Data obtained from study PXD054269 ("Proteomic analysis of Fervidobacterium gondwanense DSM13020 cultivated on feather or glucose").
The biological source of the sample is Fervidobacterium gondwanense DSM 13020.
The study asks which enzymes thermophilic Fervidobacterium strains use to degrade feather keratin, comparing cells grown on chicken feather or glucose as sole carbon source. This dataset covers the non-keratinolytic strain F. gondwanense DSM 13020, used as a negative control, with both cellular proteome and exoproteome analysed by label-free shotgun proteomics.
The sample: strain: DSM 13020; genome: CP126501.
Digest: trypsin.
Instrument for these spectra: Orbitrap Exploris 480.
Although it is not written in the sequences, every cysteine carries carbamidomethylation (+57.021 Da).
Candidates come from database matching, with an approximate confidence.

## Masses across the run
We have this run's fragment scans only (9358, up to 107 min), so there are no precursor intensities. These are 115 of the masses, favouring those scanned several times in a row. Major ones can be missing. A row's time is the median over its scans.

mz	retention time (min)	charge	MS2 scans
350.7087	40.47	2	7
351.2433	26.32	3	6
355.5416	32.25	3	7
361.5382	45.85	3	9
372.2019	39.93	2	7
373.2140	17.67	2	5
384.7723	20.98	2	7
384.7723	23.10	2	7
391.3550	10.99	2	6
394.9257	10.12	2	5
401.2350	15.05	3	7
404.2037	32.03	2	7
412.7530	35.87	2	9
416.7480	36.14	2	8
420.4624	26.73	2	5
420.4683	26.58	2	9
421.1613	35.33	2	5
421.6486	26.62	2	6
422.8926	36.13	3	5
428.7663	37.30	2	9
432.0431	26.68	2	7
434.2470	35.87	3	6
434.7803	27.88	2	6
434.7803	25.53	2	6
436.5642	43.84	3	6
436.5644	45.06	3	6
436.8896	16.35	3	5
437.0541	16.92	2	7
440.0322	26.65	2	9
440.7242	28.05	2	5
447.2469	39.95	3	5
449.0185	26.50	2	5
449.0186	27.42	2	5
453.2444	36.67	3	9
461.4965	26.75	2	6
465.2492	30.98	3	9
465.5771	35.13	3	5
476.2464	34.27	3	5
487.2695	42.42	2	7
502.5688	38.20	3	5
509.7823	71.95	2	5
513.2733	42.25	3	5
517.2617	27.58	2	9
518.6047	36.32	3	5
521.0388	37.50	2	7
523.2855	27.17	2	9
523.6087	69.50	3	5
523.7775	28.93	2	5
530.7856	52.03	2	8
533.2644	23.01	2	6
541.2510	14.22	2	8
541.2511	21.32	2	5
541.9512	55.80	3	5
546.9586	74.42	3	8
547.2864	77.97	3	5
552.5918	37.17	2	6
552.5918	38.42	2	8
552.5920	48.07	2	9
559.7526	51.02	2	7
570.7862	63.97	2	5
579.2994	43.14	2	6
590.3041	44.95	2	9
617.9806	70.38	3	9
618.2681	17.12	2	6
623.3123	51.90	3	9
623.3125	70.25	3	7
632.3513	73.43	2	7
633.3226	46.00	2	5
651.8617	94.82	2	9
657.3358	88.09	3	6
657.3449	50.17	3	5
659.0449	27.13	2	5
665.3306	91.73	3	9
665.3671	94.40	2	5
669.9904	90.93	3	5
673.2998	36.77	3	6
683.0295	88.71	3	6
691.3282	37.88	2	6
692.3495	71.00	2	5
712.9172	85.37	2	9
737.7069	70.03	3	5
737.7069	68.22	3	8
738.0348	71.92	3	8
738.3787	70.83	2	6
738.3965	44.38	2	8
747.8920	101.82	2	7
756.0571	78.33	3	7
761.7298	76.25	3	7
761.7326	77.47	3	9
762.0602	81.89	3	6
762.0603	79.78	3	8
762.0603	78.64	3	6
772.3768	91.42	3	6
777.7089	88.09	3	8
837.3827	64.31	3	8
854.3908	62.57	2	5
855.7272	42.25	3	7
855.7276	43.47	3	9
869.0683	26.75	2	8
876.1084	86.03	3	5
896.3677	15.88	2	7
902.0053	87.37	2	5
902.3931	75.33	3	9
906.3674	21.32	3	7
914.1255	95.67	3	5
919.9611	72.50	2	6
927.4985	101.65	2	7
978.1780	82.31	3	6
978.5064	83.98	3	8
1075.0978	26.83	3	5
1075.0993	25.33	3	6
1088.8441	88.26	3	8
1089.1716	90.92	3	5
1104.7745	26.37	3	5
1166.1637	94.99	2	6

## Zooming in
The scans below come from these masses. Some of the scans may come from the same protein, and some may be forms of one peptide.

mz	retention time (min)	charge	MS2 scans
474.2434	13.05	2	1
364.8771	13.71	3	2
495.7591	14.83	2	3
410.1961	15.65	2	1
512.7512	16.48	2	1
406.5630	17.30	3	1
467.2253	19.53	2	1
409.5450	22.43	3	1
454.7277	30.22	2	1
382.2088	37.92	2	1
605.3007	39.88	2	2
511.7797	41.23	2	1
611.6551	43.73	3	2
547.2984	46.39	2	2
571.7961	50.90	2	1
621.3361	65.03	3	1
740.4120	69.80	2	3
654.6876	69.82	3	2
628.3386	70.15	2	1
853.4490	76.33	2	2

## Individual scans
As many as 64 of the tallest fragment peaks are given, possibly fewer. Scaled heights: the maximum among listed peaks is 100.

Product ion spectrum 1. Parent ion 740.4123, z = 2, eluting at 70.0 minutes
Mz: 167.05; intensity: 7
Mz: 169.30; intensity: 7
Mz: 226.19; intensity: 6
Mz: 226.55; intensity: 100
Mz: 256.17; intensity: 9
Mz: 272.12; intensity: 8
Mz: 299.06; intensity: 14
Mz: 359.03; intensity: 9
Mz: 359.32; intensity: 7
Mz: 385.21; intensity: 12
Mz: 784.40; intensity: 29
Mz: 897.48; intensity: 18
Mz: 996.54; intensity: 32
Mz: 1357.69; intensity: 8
Best match: LDVGVVLPTNAEPR (90%)
Protein: Monosaccharide ABC transporter substrate-binding protein, CUT2 family (SAMN02745226_00333, A0A1M7RY77)
What each peak is:
m/z 784.40: y7
m/z 897.48: y8
m/z 996.54: y9
m/z 385.21: b4
m/z 256.17: int VGV
m/z 272.12: int DVG

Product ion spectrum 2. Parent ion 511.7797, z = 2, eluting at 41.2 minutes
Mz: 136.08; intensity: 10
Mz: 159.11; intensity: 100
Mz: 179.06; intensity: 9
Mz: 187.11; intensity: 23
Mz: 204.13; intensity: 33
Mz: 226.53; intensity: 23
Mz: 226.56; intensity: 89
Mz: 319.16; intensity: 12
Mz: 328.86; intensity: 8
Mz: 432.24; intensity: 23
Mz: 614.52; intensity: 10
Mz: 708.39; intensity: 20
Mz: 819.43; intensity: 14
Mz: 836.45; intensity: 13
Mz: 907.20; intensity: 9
Best match: SVQYIIDGK (99%)
Protein: Monosaccharide ABC transporter substrate-binding protein, CUT2 family (SAMN02745226_00333, A0A1M7RY77)
What each peak is:
m/z 204.13: y2
m/z 319.16: y3
m/z 432.24: y4
m/z 708.39: y6
m/z 836.45: y7
m/z 187.11: b2
m/z 819.43: b7
m/z 159.11: a2
m/z 136.08: Y immonium

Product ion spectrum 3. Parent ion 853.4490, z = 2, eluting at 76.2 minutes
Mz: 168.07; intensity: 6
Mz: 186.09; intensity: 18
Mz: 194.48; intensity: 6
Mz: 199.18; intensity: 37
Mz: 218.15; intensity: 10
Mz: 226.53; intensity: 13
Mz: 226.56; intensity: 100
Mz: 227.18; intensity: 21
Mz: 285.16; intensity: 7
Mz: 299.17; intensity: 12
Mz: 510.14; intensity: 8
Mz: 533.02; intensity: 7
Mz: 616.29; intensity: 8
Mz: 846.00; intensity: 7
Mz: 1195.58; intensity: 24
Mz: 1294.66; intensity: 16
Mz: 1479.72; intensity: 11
Best match: IIGQVTTNWDFNVAK (90%)
Protein: Monosaccharide ABC transporter substrate-binding protein, CUT2 family (SAMN02745226_00333, A0A1M7RY77)
What each peak is:
m/z 218.15: y2
m/z 1195.58: y10
m/z 1294.66: y11
m/z 1479.72: y13
m/z 227.18: b2
m/z 199.18: a2
m/z 285.16: int GQV
m/z 299.17: int IGQ

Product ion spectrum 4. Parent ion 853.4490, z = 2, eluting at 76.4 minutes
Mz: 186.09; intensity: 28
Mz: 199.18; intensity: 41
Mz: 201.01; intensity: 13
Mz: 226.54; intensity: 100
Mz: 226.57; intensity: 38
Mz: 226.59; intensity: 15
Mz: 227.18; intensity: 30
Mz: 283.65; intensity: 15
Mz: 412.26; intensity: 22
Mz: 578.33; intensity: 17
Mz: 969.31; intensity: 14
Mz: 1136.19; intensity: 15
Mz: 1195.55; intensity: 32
Best match: IIGQVTTNWDFNVAK (90%)
Protein: Monosaccharide ABC transporter substrate-binding protein, CUT2 family (SAMN02745226_00333, A0A1M7RY77)
What each peak is:
m/z 578.33: y5
m/z 1195.55: y10
m/z 227.18: b2
m/z 412.26: b4
m/z 199.18: a2

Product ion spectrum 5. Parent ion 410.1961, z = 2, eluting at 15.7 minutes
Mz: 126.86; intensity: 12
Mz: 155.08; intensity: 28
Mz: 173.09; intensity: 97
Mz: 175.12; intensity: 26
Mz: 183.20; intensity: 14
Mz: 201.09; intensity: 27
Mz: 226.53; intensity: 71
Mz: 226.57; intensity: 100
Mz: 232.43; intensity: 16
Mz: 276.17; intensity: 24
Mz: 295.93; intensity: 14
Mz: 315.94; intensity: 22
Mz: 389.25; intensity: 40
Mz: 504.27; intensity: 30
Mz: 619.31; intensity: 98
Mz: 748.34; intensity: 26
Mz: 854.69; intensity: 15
Best match: AEDDLTR (99%)
Protein: Monosaccharide ABC transporter substrate-binding protein, CUT2 family (SAMN02745226_00333, A0A1M7RY77)
What each peak is:
m/z 175.12: y1
m/z 276.17: y2
m/z 389.25: y3
m/z 504.27: y4
m/z 619.31: y5
m/z 748.34: y6
m/z 201.09: b2
m/z 173.09: a2

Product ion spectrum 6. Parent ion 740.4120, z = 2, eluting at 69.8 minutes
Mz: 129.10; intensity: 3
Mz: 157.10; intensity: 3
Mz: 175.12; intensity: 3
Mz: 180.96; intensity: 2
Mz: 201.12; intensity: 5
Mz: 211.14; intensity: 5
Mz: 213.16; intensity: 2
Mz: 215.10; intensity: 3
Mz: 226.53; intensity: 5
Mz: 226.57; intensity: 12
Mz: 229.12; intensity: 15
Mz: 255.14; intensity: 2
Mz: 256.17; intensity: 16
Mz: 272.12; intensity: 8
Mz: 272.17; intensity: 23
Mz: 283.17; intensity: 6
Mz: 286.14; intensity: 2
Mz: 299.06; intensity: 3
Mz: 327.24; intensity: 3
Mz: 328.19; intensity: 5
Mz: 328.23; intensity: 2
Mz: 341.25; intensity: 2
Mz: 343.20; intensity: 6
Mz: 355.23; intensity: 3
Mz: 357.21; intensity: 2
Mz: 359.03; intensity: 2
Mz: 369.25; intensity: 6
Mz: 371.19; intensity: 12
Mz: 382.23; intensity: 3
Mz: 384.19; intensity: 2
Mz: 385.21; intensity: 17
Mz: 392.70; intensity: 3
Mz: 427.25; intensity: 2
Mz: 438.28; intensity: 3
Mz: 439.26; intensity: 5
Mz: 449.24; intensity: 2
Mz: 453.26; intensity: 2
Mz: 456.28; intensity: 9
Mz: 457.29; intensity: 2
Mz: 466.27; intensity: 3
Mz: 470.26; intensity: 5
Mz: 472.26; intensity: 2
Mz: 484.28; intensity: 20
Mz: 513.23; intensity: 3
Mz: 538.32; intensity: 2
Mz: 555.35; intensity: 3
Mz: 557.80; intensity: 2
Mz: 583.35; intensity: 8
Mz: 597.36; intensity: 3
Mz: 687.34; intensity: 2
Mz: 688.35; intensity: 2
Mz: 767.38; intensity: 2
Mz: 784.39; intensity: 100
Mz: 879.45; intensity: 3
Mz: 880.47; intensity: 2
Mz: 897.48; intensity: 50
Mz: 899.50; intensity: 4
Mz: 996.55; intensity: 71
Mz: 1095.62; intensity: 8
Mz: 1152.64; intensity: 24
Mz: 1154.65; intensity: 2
Same precursor as scan 1 and at about the same time. Shared peaks include scan 1's b4, y7, y8 and y9.
Best match: LDVGVVLPTNAEPR (99%)
Protein: Monosaccharide ABC transporter substrate-binding protein, CUT2 family (SAMN02745226_00333, A0A1M7RY77)
What each peak is:
m/z 175.12: y1
m/z 272.17: y2
m/z 687.34: y6
m/z 784.39: y7
m/z 392.70: y7^2
m/z 897.48: y8
m/z 449.24: y8^2
m/z 996.55: y9
m/z 1095.62: y10
m/z 1152.64: y11
m/z 229.12: b2
m/z 328.19: b3
m/z 385.21: b4
m/z 484.28: b5
m/z 583.35: b6
m/z 255.14: y2-17
m/z 384.19: y3-17
m/z 466.27: b5-18
m/z 201.12: a2
m/z 357.21: a4
m/z 555.35: a6
m/z 129.10: int VG-28
m/z 157.10: int VG
m/z 211.14: int LP
m/z 213.16: int VL
m/z 215.10: int DV
m/z 256.17: int VGV
m/z 272.12: int DVG
m/z 355.23: int VGVV
m/z 369.25: int GVVL
m/z 371.19: int DVGV
m/z 513.23: int PTNAE

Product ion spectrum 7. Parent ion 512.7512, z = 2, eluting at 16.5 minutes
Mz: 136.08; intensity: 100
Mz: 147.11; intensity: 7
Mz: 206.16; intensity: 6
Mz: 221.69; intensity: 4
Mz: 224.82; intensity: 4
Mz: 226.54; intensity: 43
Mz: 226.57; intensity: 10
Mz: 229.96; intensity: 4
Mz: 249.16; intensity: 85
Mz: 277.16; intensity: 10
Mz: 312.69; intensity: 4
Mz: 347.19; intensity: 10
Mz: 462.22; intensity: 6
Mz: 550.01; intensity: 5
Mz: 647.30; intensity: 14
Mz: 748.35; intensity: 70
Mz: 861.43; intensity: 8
Best match: YITGQDAEK (99%)
Protein: Monosaccharide ABC transporter substrate-binding protein, CUT2 family (SAMN02745226_00333, A0A1M7RY77)
What each peak is:
m/z 147.11: y1
m/z 347.19: y3
m/z 462.22: y4
m/z 647.30: y6
m/z 748.35: y7
m/z 861.43: y8
m/z 277.16: b2
m/z 249.16: a2
m/z 136.08: Y immonium

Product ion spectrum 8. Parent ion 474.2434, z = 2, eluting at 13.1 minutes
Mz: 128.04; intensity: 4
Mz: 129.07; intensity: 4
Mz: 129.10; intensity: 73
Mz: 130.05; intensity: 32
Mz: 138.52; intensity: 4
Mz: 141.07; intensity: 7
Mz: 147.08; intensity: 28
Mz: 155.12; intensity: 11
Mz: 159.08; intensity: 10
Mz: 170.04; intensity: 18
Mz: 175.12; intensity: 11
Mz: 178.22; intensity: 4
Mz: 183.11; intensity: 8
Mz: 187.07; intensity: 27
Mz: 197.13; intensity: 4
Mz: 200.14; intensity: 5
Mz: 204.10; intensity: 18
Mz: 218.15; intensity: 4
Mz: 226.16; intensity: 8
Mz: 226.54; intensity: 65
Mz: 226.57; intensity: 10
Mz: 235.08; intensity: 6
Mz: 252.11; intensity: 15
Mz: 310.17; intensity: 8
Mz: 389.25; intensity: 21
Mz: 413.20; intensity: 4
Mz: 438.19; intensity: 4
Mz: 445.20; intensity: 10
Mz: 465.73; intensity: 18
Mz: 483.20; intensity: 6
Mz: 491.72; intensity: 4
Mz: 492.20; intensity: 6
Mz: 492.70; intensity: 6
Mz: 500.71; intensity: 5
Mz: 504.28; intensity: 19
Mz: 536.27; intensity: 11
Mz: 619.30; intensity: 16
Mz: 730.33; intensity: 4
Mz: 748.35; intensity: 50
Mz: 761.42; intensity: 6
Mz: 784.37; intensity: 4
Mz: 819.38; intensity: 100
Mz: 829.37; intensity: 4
Against scan 5, this peptide measures about 128.09 Da heavier. Shared peaks include scan 5's y1, y3, y4, y5 and y6.
Best match: KAEDDLTR (99%)
Protein: Monosaccharide ABC transporter substrate-binding protein, CUT2 family (SAMN02745226_00333, A0A1M7RY77)
What each peak is:
m/z 175.12: y1
m/z 389.25: y3
m/z 504.28: y4
m/z 619.30: y5
m/z 748.35: y6
m/z 819.38: y7
m/z 200.14: b2
m/z 730.33: y6-18
m/z 183.11: b2-17
m/z 465.73: prec-17^2
m/z 445.20: int DDLT

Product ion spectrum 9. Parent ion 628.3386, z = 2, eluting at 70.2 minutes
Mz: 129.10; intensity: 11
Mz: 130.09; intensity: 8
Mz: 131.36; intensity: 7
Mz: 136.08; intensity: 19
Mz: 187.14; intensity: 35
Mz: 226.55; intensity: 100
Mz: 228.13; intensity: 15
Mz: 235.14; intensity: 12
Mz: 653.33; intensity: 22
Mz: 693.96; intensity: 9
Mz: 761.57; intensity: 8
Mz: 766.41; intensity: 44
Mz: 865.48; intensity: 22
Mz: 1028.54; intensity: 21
Best match: AGVYVISYDRL (90%)
Protein: Monosaccharide ABC transporter substrate-binding protein, CUT2 family (SAMN02745226_00333, A0A1M7RY77)
What each peak is:
m/z 653.33: y5
m/z 766.41: y6
m/z 865.48: y7
m/z 1028.54: y8
m/z 228.13: b3
m/z 136.08: Y immonium

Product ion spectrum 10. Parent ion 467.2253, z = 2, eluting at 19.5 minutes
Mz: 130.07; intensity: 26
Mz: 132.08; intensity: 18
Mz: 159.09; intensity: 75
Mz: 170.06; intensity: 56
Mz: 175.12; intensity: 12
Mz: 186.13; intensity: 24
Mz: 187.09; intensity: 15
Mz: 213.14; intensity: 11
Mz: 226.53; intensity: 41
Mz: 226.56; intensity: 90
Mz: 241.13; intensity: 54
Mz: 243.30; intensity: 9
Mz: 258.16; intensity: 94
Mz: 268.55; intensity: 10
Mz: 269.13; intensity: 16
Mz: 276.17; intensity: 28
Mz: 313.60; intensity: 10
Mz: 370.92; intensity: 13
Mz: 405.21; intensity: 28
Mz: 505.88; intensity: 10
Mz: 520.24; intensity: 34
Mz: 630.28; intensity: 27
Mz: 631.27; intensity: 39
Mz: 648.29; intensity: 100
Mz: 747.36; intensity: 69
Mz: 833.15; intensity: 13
Best match: WVQDETR (99%)
Protein: Monosaccharide ABC transporter substrate-binding protein, CUT2 family (SAMN02745226_00333, A0A1M7RY77)
What each peak is:
m/z 175.12: y1
m/z 276.17: y2
m/z 405.21: y3
m/z 520.24: y4
m/z 648.29: y5
m/z 747.36: y6
m/z 630.28: y5-18
m/z 631.27: y5-17
m/z 258.16: a2
m/z 159.09: W immonium

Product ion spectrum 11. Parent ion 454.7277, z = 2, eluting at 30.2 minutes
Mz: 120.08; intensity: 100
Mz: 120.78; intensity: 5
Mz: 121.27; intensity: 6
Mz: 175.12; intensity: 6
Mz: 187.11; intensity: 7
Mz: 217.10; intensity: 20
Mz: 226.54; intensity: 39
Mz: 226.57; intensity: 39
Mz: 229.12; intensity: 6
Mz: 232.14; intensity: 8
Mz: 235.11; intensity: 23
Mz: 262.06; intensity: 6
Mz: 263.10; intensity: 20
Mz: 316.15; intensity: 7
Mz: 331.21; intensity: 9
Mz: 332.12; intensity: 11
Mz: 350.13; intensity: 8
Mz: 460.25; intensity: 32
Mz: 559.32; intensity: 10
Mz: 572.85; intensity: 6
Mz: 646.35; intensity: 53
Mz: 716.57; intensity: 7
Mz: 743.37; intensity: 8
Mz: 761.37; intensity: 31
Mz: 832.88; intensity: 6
Best match: FDSVEVGR (99%)
Protein: Monosaccharide ABC transporter substrate-binding protein, CUT2 family (SAMN02745226_00333, A0A1M7RY77)
What each peak is:
m/z 175.12: y1
m/z 232.14: y2
m/z 331.21: y3
m/z 460.25: y4
m/z 559.32: y5
m/z 646.35: y6
m/z 761.37: y7
m/z 263.10: b2
m/z 350.13: b3
m/z 743.37: y7-18
m/z 332.12: b3-18
m/z 235.11: a2
m/z 187.11: int SV
m/z 229.12: int VE
m/z 316.15: int SVE
m/z 120.08: F immonium

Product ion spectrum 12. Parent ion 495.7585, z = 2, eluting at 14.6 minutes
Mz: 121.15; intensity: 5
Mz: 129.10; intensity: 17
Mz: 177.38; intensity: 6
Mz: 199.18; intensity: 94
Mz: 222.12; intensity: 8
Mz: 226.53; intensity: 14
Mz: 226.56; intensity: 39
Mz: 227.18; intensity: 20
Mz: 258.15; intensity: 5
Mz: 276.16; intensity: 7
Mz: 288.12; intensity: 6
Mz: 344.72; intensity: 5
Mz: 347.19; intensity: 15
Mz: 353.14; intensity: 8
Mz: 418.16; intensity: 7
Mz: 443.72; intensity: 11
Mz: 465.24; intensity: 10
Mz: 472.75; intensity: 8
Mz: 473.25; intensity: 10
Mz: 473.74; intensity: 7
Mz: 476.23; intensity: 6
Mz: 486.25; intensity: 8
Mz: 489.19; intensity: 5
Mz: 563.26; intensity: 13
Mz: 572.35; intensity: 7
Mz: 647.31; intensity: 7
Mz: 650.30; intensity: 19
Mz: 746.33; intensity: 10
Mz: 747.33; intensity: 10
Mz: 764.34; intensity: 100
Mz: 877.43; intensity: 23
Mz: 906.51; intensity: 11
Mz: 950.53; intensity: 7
Best match: IINSSEAEK (99%)
Protein: Monosaccharide ABC transporter substrate-binding protein, CUT2 family (SAMN02745226_00333, A0A1M7RY77)
What each peak is:
m/z 276.16: y2
m/z 347.19: y3
m/z 476.23: y4
m/z 563.26: y5
m/z 650.30: y6
m/z 764.34: y7
m/z 877.43: y8
m/z 227.18: b2
m/z 129.10: y1-18
m/z 258.15: y2-18
m/z 746.33: y7-18
m/z 747.33: y7-17
m/z 199.18: a2
m/z 288.12: int SEA
m/z 418.16: int NSSE

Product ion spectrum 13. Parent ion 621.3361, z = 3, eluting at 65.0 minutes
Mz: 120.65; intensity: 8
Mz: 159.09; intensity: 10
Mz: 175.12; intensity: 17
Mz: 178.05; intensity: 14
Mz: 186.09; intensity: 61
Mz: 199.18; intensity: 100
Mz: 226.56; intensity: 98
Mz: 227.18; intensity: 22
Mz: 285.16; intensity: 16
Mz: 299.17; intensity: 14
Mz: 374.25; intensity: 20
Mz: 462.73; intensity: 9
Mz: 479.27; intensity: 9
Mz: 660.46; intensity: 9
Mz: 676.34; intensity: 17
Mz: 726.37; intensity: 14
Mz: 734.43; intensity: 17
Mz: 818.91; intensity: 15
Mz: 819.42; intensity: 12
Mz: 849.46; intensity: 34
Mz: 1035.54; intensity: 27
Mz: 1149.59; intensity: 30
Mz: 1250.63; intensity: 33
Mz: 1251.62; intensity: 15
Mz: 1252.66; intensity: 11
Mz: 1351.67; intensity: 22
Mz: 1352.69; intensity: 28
Compared with scan 3, this peptide measures about 156.10 Da heavier. Recurring here: that scan's b2. Moved by the same mass: that scan's y2 to 374.25 (y3 here), y10 to 1351.67 (y11 here).
Best match: IIGQVTTNWDFNVAKR (99%)
Protein: Monosaccharide ABC transporter substrate-binding protein, CUT2 family (SAMN02745226_00333, A0A1M7RY77)
What each peak is:
m/z 175.12: y1
m/z 374.25: y3
m/z 734.43: y6
m/z 849.46: y7
m/z 1035.54: y8
m/z 1149.59: y9
m/z 1250.63: y10
m/z 1351.67: y11
m/z 676.34: y11^2
m/z 227.18: b2
m/z 199.18: a2
m/z 186.09: int GQ
m/z 285.16: int GQV
m/z 299.17: int IGQ
m/z 159.09: W immonium

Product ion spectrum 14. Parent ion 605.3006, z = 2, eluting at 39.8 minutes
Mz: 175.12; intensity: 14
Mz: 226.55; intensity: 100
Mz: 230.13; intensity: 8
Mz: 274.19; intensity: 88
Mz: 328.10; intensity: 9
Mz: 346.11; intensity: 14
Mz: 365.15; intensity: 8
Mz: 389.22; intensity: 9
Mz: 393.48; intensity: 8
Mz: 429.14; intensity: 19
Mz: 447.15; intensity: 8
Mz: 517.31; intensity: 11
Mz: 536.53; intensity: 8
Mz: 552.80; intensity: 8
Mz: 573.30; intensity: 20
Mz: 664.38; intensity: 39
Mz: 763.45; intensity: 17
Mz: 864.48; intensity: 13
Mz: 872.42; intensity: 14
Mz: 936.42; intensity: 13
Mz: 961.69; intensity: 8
Best match: [-17.0265]-QSM[+15.9949]TVFKDVR (99%)
Protein: Monosaccharide ABC transporter substrate-binding protein, CUT2 family (SAMN02745226_00333, A0A1M7RY77)
What each peak is:
m/z 175.12: y1
m/z 274.19: y2
m/z 389.22: y3
m/z 517.31: y4
m/z 664.38: y5
m/z 763.45: y6
m/z 346.11: b3
m/z 447.15: b4
m/z 936.42: b8
m/z 328.10: b3-18
m/z 429.14: b4-18
m/z 872.42: b8-64
m/z 573.30: prec-64^2

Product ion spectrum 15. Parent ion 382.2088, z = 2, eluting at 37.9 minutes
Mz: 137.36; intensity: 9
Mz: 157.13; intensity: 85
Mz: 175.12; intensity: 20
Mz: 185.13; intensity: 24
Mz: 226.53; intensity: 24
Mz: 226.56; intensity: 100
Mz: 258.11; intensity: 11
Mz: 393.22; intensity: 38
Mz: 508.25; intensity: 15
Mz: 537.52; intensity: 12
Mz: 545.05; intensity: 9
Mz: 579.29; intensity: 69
Best match: AIADAFR (95%)
Protein: Monosaccharide ABC transporter substrate-binding protein, CUT2 family (SAMN02745226_00333, A0A1M7RY77)
What each peak is:
m/z 175.12: y1
m/z 393.22: y3
m/z 508.25: y4
m/z 579.29: y5
m/z 185.13: b2
m/z 157.13: a2
m/z 258.11: int ADA

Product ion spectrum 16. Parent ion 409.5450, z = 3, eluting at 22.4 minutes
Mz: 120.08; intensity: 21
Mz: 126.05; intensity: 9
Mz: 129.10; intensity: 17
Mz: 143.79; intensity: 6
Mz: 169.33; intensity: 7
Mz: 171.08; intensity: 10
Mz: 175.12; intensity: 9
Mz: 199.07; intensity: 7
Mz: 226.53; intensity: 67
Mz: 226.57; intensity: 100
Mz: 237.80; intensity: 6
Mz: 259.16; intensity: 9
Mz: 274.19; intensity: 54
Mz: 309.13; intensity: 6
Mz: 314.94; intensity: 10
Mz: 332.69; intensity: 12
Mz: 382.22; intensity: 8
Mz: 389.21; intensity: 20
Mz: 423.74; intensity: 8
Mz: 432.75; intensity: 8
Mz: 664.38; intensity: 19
Compared with scan 14, this peptide measures about 17.03 Da heavier. Shared peaks include that scan's y1, y2, y3 and y5.
Best match: QSM[+15.9949]TVFKDVR (99%)
Protein: Monosaccharide ABC transporter substrate-binding protein, CUT2 family (SAMN02745226_00333, A0A1M7RY77)
What each peak is:
m/z 175.12: y1
m/z 274.19: y2
m/z 389.21: y3
m/z 259.16: y4^2
m/z 664.38: y5
m/z 332.69: y5^2
m/z 432.75: y7^2
m/z 423.74: y7-18^2
m/z 199.07: b2-17
m/z 120.08: F immonium

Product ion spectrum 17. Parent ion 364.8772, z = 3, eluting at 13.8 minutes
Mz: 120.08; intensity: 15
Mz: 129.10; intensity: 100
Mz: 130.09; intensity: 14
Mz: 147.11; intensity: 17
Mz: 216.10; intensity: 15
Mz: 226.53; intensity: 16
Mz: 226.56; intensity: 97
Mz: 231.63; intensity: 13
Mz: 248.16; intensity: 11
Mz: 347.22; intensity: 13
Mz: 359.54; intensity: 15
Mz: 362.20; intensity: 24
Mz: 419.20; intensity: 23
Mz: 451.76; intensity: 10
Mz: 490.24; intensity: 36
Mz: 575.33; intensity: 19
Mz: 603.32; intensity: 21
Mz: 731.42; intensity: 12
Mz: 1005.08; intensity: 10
Best match: FRDALKNTK (99%)
Protein: Monosaccharide ABC transporter substrate-binding protein, CUT2 family (SAMN02745226_00333, A0A1M7RY77)
What each peak is:
m/z 147.11: y1
m/z 248.16: y2
m/z 362.20: y3
m/z 419.20: b3
m/z 490.24: b4
m/z 603.32: b5
m/z 731.42: b6
m/z 129.10: y1-18
m/z 130.09: y1-17
m/z 575.33: a5
m/z 120.08: F immonium

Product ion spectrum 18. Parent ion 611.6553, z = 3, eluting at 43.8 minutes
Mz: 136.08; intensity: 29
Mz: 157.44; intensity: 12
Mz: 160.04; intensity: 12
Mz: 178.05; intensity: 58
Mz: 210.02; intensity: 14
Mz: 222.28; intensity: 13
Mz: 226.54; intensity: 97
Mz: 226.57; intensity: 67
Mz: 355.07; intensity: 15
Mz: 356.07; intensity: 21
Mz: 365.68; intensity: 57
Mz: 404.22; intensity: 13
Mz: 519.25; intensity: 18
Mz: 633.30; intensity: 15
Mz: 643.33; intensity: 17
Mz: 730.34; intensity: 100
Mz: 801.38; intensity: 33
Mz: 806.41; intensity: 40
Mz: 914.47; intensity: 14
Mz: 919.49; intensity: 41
Best match: AADKGTVYILAPNDGTAR (90%)
Protein: Monosaccharide ABC transporter substrate-binding protein, CUT2 family (SAMN02745226_00333, A0A1M7RY77)
What each peak is:
m/z 404.22: y4
m/z 519.25: y5
m/z 633.30: y6
m/z 730.34: y7
m/z 365.68: y7^2
m/z 801.38: y8
m/z 914.47: y9
m/z 643.33: b7
m/z 806.41: b8
m/z 919.49: b9
m/z 136.08: Y immonium

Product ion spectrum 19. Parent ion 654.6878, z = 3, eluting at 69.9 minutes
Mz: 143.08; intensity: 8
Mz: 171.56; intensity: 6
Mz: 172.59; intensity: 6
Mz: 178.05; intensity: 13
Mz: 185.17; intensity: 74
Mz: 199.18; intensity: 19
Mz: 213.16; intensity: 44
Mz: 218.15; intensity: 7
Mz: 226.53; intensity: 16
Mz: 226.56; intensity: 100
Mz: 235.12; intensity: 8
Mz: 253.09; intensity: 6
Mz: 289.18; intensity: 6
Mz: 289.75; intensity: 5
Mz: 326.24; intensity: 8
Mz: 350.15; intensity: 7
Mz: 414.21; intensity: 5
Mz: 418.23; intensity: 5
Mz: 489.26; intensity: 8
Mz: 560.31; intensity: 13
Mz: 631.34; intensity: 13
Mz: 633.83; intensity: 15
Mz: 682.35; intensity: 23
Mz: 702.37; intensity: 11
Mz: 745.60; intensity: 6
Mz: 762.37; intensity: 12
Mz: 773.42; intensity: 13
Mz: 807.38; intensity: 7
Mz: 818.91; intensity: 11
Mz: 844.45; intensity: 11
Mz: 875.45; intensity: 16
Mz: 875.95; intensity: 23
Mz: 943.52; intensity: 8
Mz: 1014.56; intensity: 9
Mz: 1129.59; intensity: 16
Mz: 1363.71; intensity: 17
Best match: VLIICPHDAVAAAAAAEAAK (99%)
Protein: Monosaccharide ABC transporter substrate-binding protein, CUT2 family (SAMN02745226_00333, A0A1M7RY77)
What each peak is:
m/z 218.15: y2
m/z 289.18: y3
m/z 418.23: y4
m/z 489.26: y5
m/z 560.31: y6
m/z 631.34: y7
m/z 702.37: y8
m/z 773.42: y9
m/z 844.45: y10
m/z 943.52: y11
m/z 1014.56: y12
m/z 1129.59: y13
m/z 633.83: y14^2
m/z 1363.71: y15
m/z 682.35: y15^2
m/z 762.37: y16^2
m/z 818.91: y17^2
m/z 875.45: y18^2
m/z 213.16: b2
m/z 326.24: b3
m/z 185.17: a2
m/z 143.08: int AA
m/z 235.12: int PH
m/z 253.09: int HD
m/z 875.95: y18^2 iso1

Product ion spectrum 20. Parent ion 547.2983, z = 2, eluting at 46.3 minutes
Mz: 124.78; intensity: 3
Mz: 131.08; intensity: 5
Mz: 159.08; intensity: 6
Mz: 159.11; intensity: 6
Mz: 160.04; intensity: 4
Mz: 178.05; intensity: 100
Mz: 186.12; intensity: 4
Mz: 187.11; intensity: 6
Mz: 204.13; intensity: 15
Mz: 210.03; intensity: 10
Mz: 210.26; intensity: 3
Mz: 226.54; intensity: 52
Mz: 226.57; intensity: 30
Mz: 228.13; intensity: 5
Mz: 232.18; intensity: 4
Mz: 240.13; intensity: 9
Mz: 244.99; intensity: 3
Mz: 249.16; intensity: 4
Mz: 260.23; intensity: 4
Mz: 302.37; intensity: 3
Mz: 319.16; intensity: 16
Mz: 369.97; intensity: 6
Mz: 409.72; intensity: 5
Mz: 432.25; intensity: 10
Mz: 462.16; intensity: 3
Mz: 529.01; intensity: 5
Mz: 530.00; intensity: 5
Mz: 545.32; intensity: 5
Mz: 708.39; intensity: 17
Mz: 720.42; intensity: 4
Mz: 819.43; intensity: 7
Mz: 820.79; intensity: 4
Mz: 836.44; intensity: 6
Against scan 2, the neutral mass is about 71.04 Da heavier. Shared peaks include scan 2's y2, y3, y4, y6 and y7.
Best match: ASVQYIIDGK (99%)
Protein: Monosaccharide ABC transporter substrate-binding protein, CUT2 family (SAMN02745226_00333, A0A1M7RY77)
What each peak is:
m/z 204.13: y2
m/z 319.16: y3
m/z 432.25: y4
m/z 545.32: y5
m/z 708.39: y6
m/z 836.44: y7
m/z 159.08: b2
m/z 186.12: y2-18
m/z 187.11: y2-17
m/z 819.43: y7-17
m/z 409.72: y7-18^2
m/z 240.13: b3-18
m/z 131.08: a2

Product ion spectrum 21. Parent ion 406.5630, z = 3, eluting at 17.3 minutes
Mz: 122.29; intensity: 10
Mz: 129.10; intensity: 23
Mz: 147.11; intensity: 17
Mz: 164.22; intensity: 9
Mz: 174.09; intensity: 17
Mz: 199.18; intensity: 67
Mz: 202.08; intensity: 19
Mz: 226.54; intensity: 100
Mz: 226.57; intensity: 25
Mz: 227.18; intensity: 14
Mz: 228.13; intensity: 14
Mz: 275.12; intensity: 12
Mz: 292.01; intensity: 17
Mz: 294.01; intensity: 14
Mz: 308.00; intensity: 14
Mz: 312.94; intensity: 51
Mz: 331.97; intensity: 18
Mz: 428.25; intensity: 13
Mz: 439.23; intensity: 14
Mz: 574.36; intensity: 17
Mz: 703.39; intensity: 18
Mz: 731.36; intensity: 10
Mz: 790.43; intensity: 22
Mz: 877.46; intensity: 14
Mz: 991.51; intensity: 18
Relative to scan 12, this peptide measures about 227.16 Da heavier. The peaks in common include scan 12's b2. Moved by the same mass: that scan's y3 to 574.36 (y5 here), y4 to 703.39 (y6 here), y5 to 790.43 (y7 here), y6 to 877.46 (y8 here), y7 to 991.51 (y9 here).
Best match: IINSSEAEKVK (99%)
Protein: Monosaccharide ABC transporter substrate-binding protein, CUT2 family (SAMN02745226_00333, A0A1M7RY77)
What each peak is:
m/z 147.11: y1
m/z 574.36: y5
m/z 703.39: y6
m/z 790.43: y7
m/z 877.46: y8
m/z 439.23: y8^2
m/z 991.51: y9
m/z 227.18: b2
m/z 428.25: b4
m/z 129.10: y1-18
m/z 199.18: a2

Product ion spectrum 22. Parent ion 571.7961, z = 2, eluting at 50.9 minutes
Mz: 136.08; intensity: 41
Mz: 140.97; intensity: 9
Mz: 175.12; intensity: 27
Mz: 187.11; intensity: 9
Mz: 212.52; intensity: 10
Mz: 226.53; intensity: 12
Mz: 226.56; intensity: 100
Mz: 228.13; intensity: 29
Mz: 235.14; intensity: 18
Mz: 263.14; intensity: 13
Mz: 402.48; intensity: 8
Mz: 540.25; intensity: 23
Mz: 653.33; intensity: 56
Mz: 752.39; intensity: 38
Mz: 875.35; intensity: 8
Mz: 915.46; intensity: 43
Relative to scan 9, this peptide measures about 113.09 Da lighter. The peaks in common include that scan's b3. Moved by the same mass: scan 9's y5 to 540.25 (y4 here), y6 to 653.33 (y5 here), y7 to 752.39 (y6 here), y8 to 915.46 (y7 here).
Best match: AGVYVISYDR (99%)
Protein: Monosaccharide ABC transporter substrate-binding protein, CUT2 family (SAMN02745226_00333, A0A1M7RY77)
What each peak is:
m/z 175.12: y1
m/z 540.25: y4
m/z 653.33: y5
m/z 752.39: y6
m/z 915.46: y7
m/z 228.13: b3
m/z 235.14: int VY-28
m/z 263.14: int VY
m/z 136.08: Y immonium

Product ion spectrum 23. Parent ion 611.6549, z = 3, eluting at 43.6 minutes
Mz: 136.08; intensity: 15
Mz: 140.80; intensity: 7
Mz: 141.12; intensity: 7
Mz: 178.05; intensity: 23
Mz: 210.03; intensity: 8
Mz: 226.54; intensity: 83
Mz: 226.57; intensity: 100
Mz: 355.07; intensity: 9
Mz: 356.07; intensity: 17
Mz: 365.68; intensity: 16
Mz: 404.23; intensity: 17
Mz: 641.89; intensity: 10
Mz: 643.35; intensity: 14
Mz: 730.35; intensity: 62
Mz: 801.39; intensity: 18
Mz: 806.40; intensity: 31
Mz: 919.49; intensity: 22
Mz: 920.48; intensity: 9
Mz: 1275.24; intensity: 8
Same precursor as scan 18 and at about the same time. The peaks in common include that scan's b7, b8, b9, y4, y7, y7^2 and y8.
Best match: AADKGTVYILAPNDGTAR (90%)
Protein: Monosaccharide ABC transporter substrate-binding protein, CUT2 family (SAMN02745226_00333, A0A1M7RY77)
What each peak is:
m/z 404.23: y4
m/z 730.35: y7
m/z 365.68: y7^2
m/z 801.39: y8
m/z 643.35: b7
m/z 806.40: b8
m/z 919.49: b9
m/z 136.08: Y immonium

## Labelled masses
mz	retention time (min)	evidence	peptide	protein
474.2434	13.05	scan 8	KAEDDLTR	Monosaccharide ABC transporter substrate-binding protein, CUT2 family (A0A1M7RY77)
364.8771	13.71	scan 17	FRDALKNTK	Monosaccharide ABC transporter substrate-binding protein, CUT2 family (A0A1M7RY77)
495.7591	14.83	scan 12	IINSSEAEK	Monosaccharide ABC transporter substrate-binding protein, CUT2 family (A0A1M7RY77)
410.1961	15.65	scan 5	AEDDLTR	Monosaccharide ABC transporter substrate-binding protein, CUT2 family (A0A1M7RY77)
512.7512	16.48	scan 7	YITGQDAEK	Monosaccharide ABC transporter substrate-binding protein, CUT2 family (A0A1M7RY77)
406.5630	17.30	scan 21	IINSSEAEKVK	Monosaccharide ABC transporter substrate-binding protein, CUT2 family (A0A1M7RY77)
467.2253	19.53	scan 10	WVQDETR	Monosaccharide ABC transporter substrate-binding protein, CUT2 family (A0A1M7RY77)
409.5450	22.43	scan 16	QSM[+15.9949]TVFKDVR	Monosaccharide ABC transporter substrate-binding protein, CUT2 family (A0A1M7RY77)
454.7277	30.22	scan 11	FDSVEVGR	Monosaccharide ABC transporter substrate-binding protein, CUT2 family (A0A1M7RY77)
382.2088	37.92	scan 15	AIADAFR	Monosaccharide ABC transporter substrate-binding protein, CUT2 family (A0A1M7RY77)
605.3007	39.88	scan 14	[-17.0265]-QSM[+15.9949]TVFKDVR	Monosaccharide ABC transporter substrate-binding protein, CUT2 family (A0A1M7RY77)
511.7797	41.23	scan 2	SVQYIIDGK	Monosaccharide ABC transporter substrate-binding protein, CUT2 family (A0A1M7RY77)
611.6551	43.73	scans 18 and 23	AADKGTVYILAPNDGTAR	Monosaccharide ABC transporter substrate-binding protein, CUT2 family (A0A1M7RY77)
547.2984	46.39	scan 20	ASVQYIIDGK	Monosaccharide ABC transporter substrate-binding protein, CUT2 family (A0A1M7RY77)
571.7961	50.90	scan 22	AGVYVISYDR	Monosaccharide ABC transporter substrate-binding protein, CUT2 family (A0A1M7RY77)
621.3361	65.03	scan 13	IIGQVTTNWDFNVAKR	Monosaccharide ABC transporter substrate-binding protein, CUT2 family (A0A1M7RY77)
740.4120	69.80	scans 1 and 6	LDVGVVLPTNAEPR	Monosaccharide ABC transporter substrate-binding protein, CUT2 family (A0A1M7RY77)
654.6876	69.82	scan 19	VLIICPHDAVAAAAAAEAAK	Monosaccharide ABC transporter substrate-binding protein, CUT2 family (A0A1M7RY77)
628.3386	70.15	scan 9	AGVYVISYDRL	Monosaccharide ABC transporter substrate-binding protein, CUT2 family (A0A1M7RY77)
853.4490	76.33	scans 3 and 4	IIGQVTTNWDFNVAK	Monosaccharide ABC transporter substrate-binding protein, CUT2 family (A0A1M7RY77)

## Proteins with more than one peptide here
- Scans 1, 2, 3, 4, 5, 6, 7, 8, 9, 10, 11, 12, 13, 14, 15, 16, 17, 18, 19, 20, 21, 22 and 23: 19 peptides of Monosaccharide ABC transporter substrate-binding protein, CUT2 family (SAMN02745226_00333, A0A1M7RY77). These scans cover residues 23-52, 81-100, 102-112, 125-132, 185-195, 208-231, 234-258 and 267-295 of its 359 residues.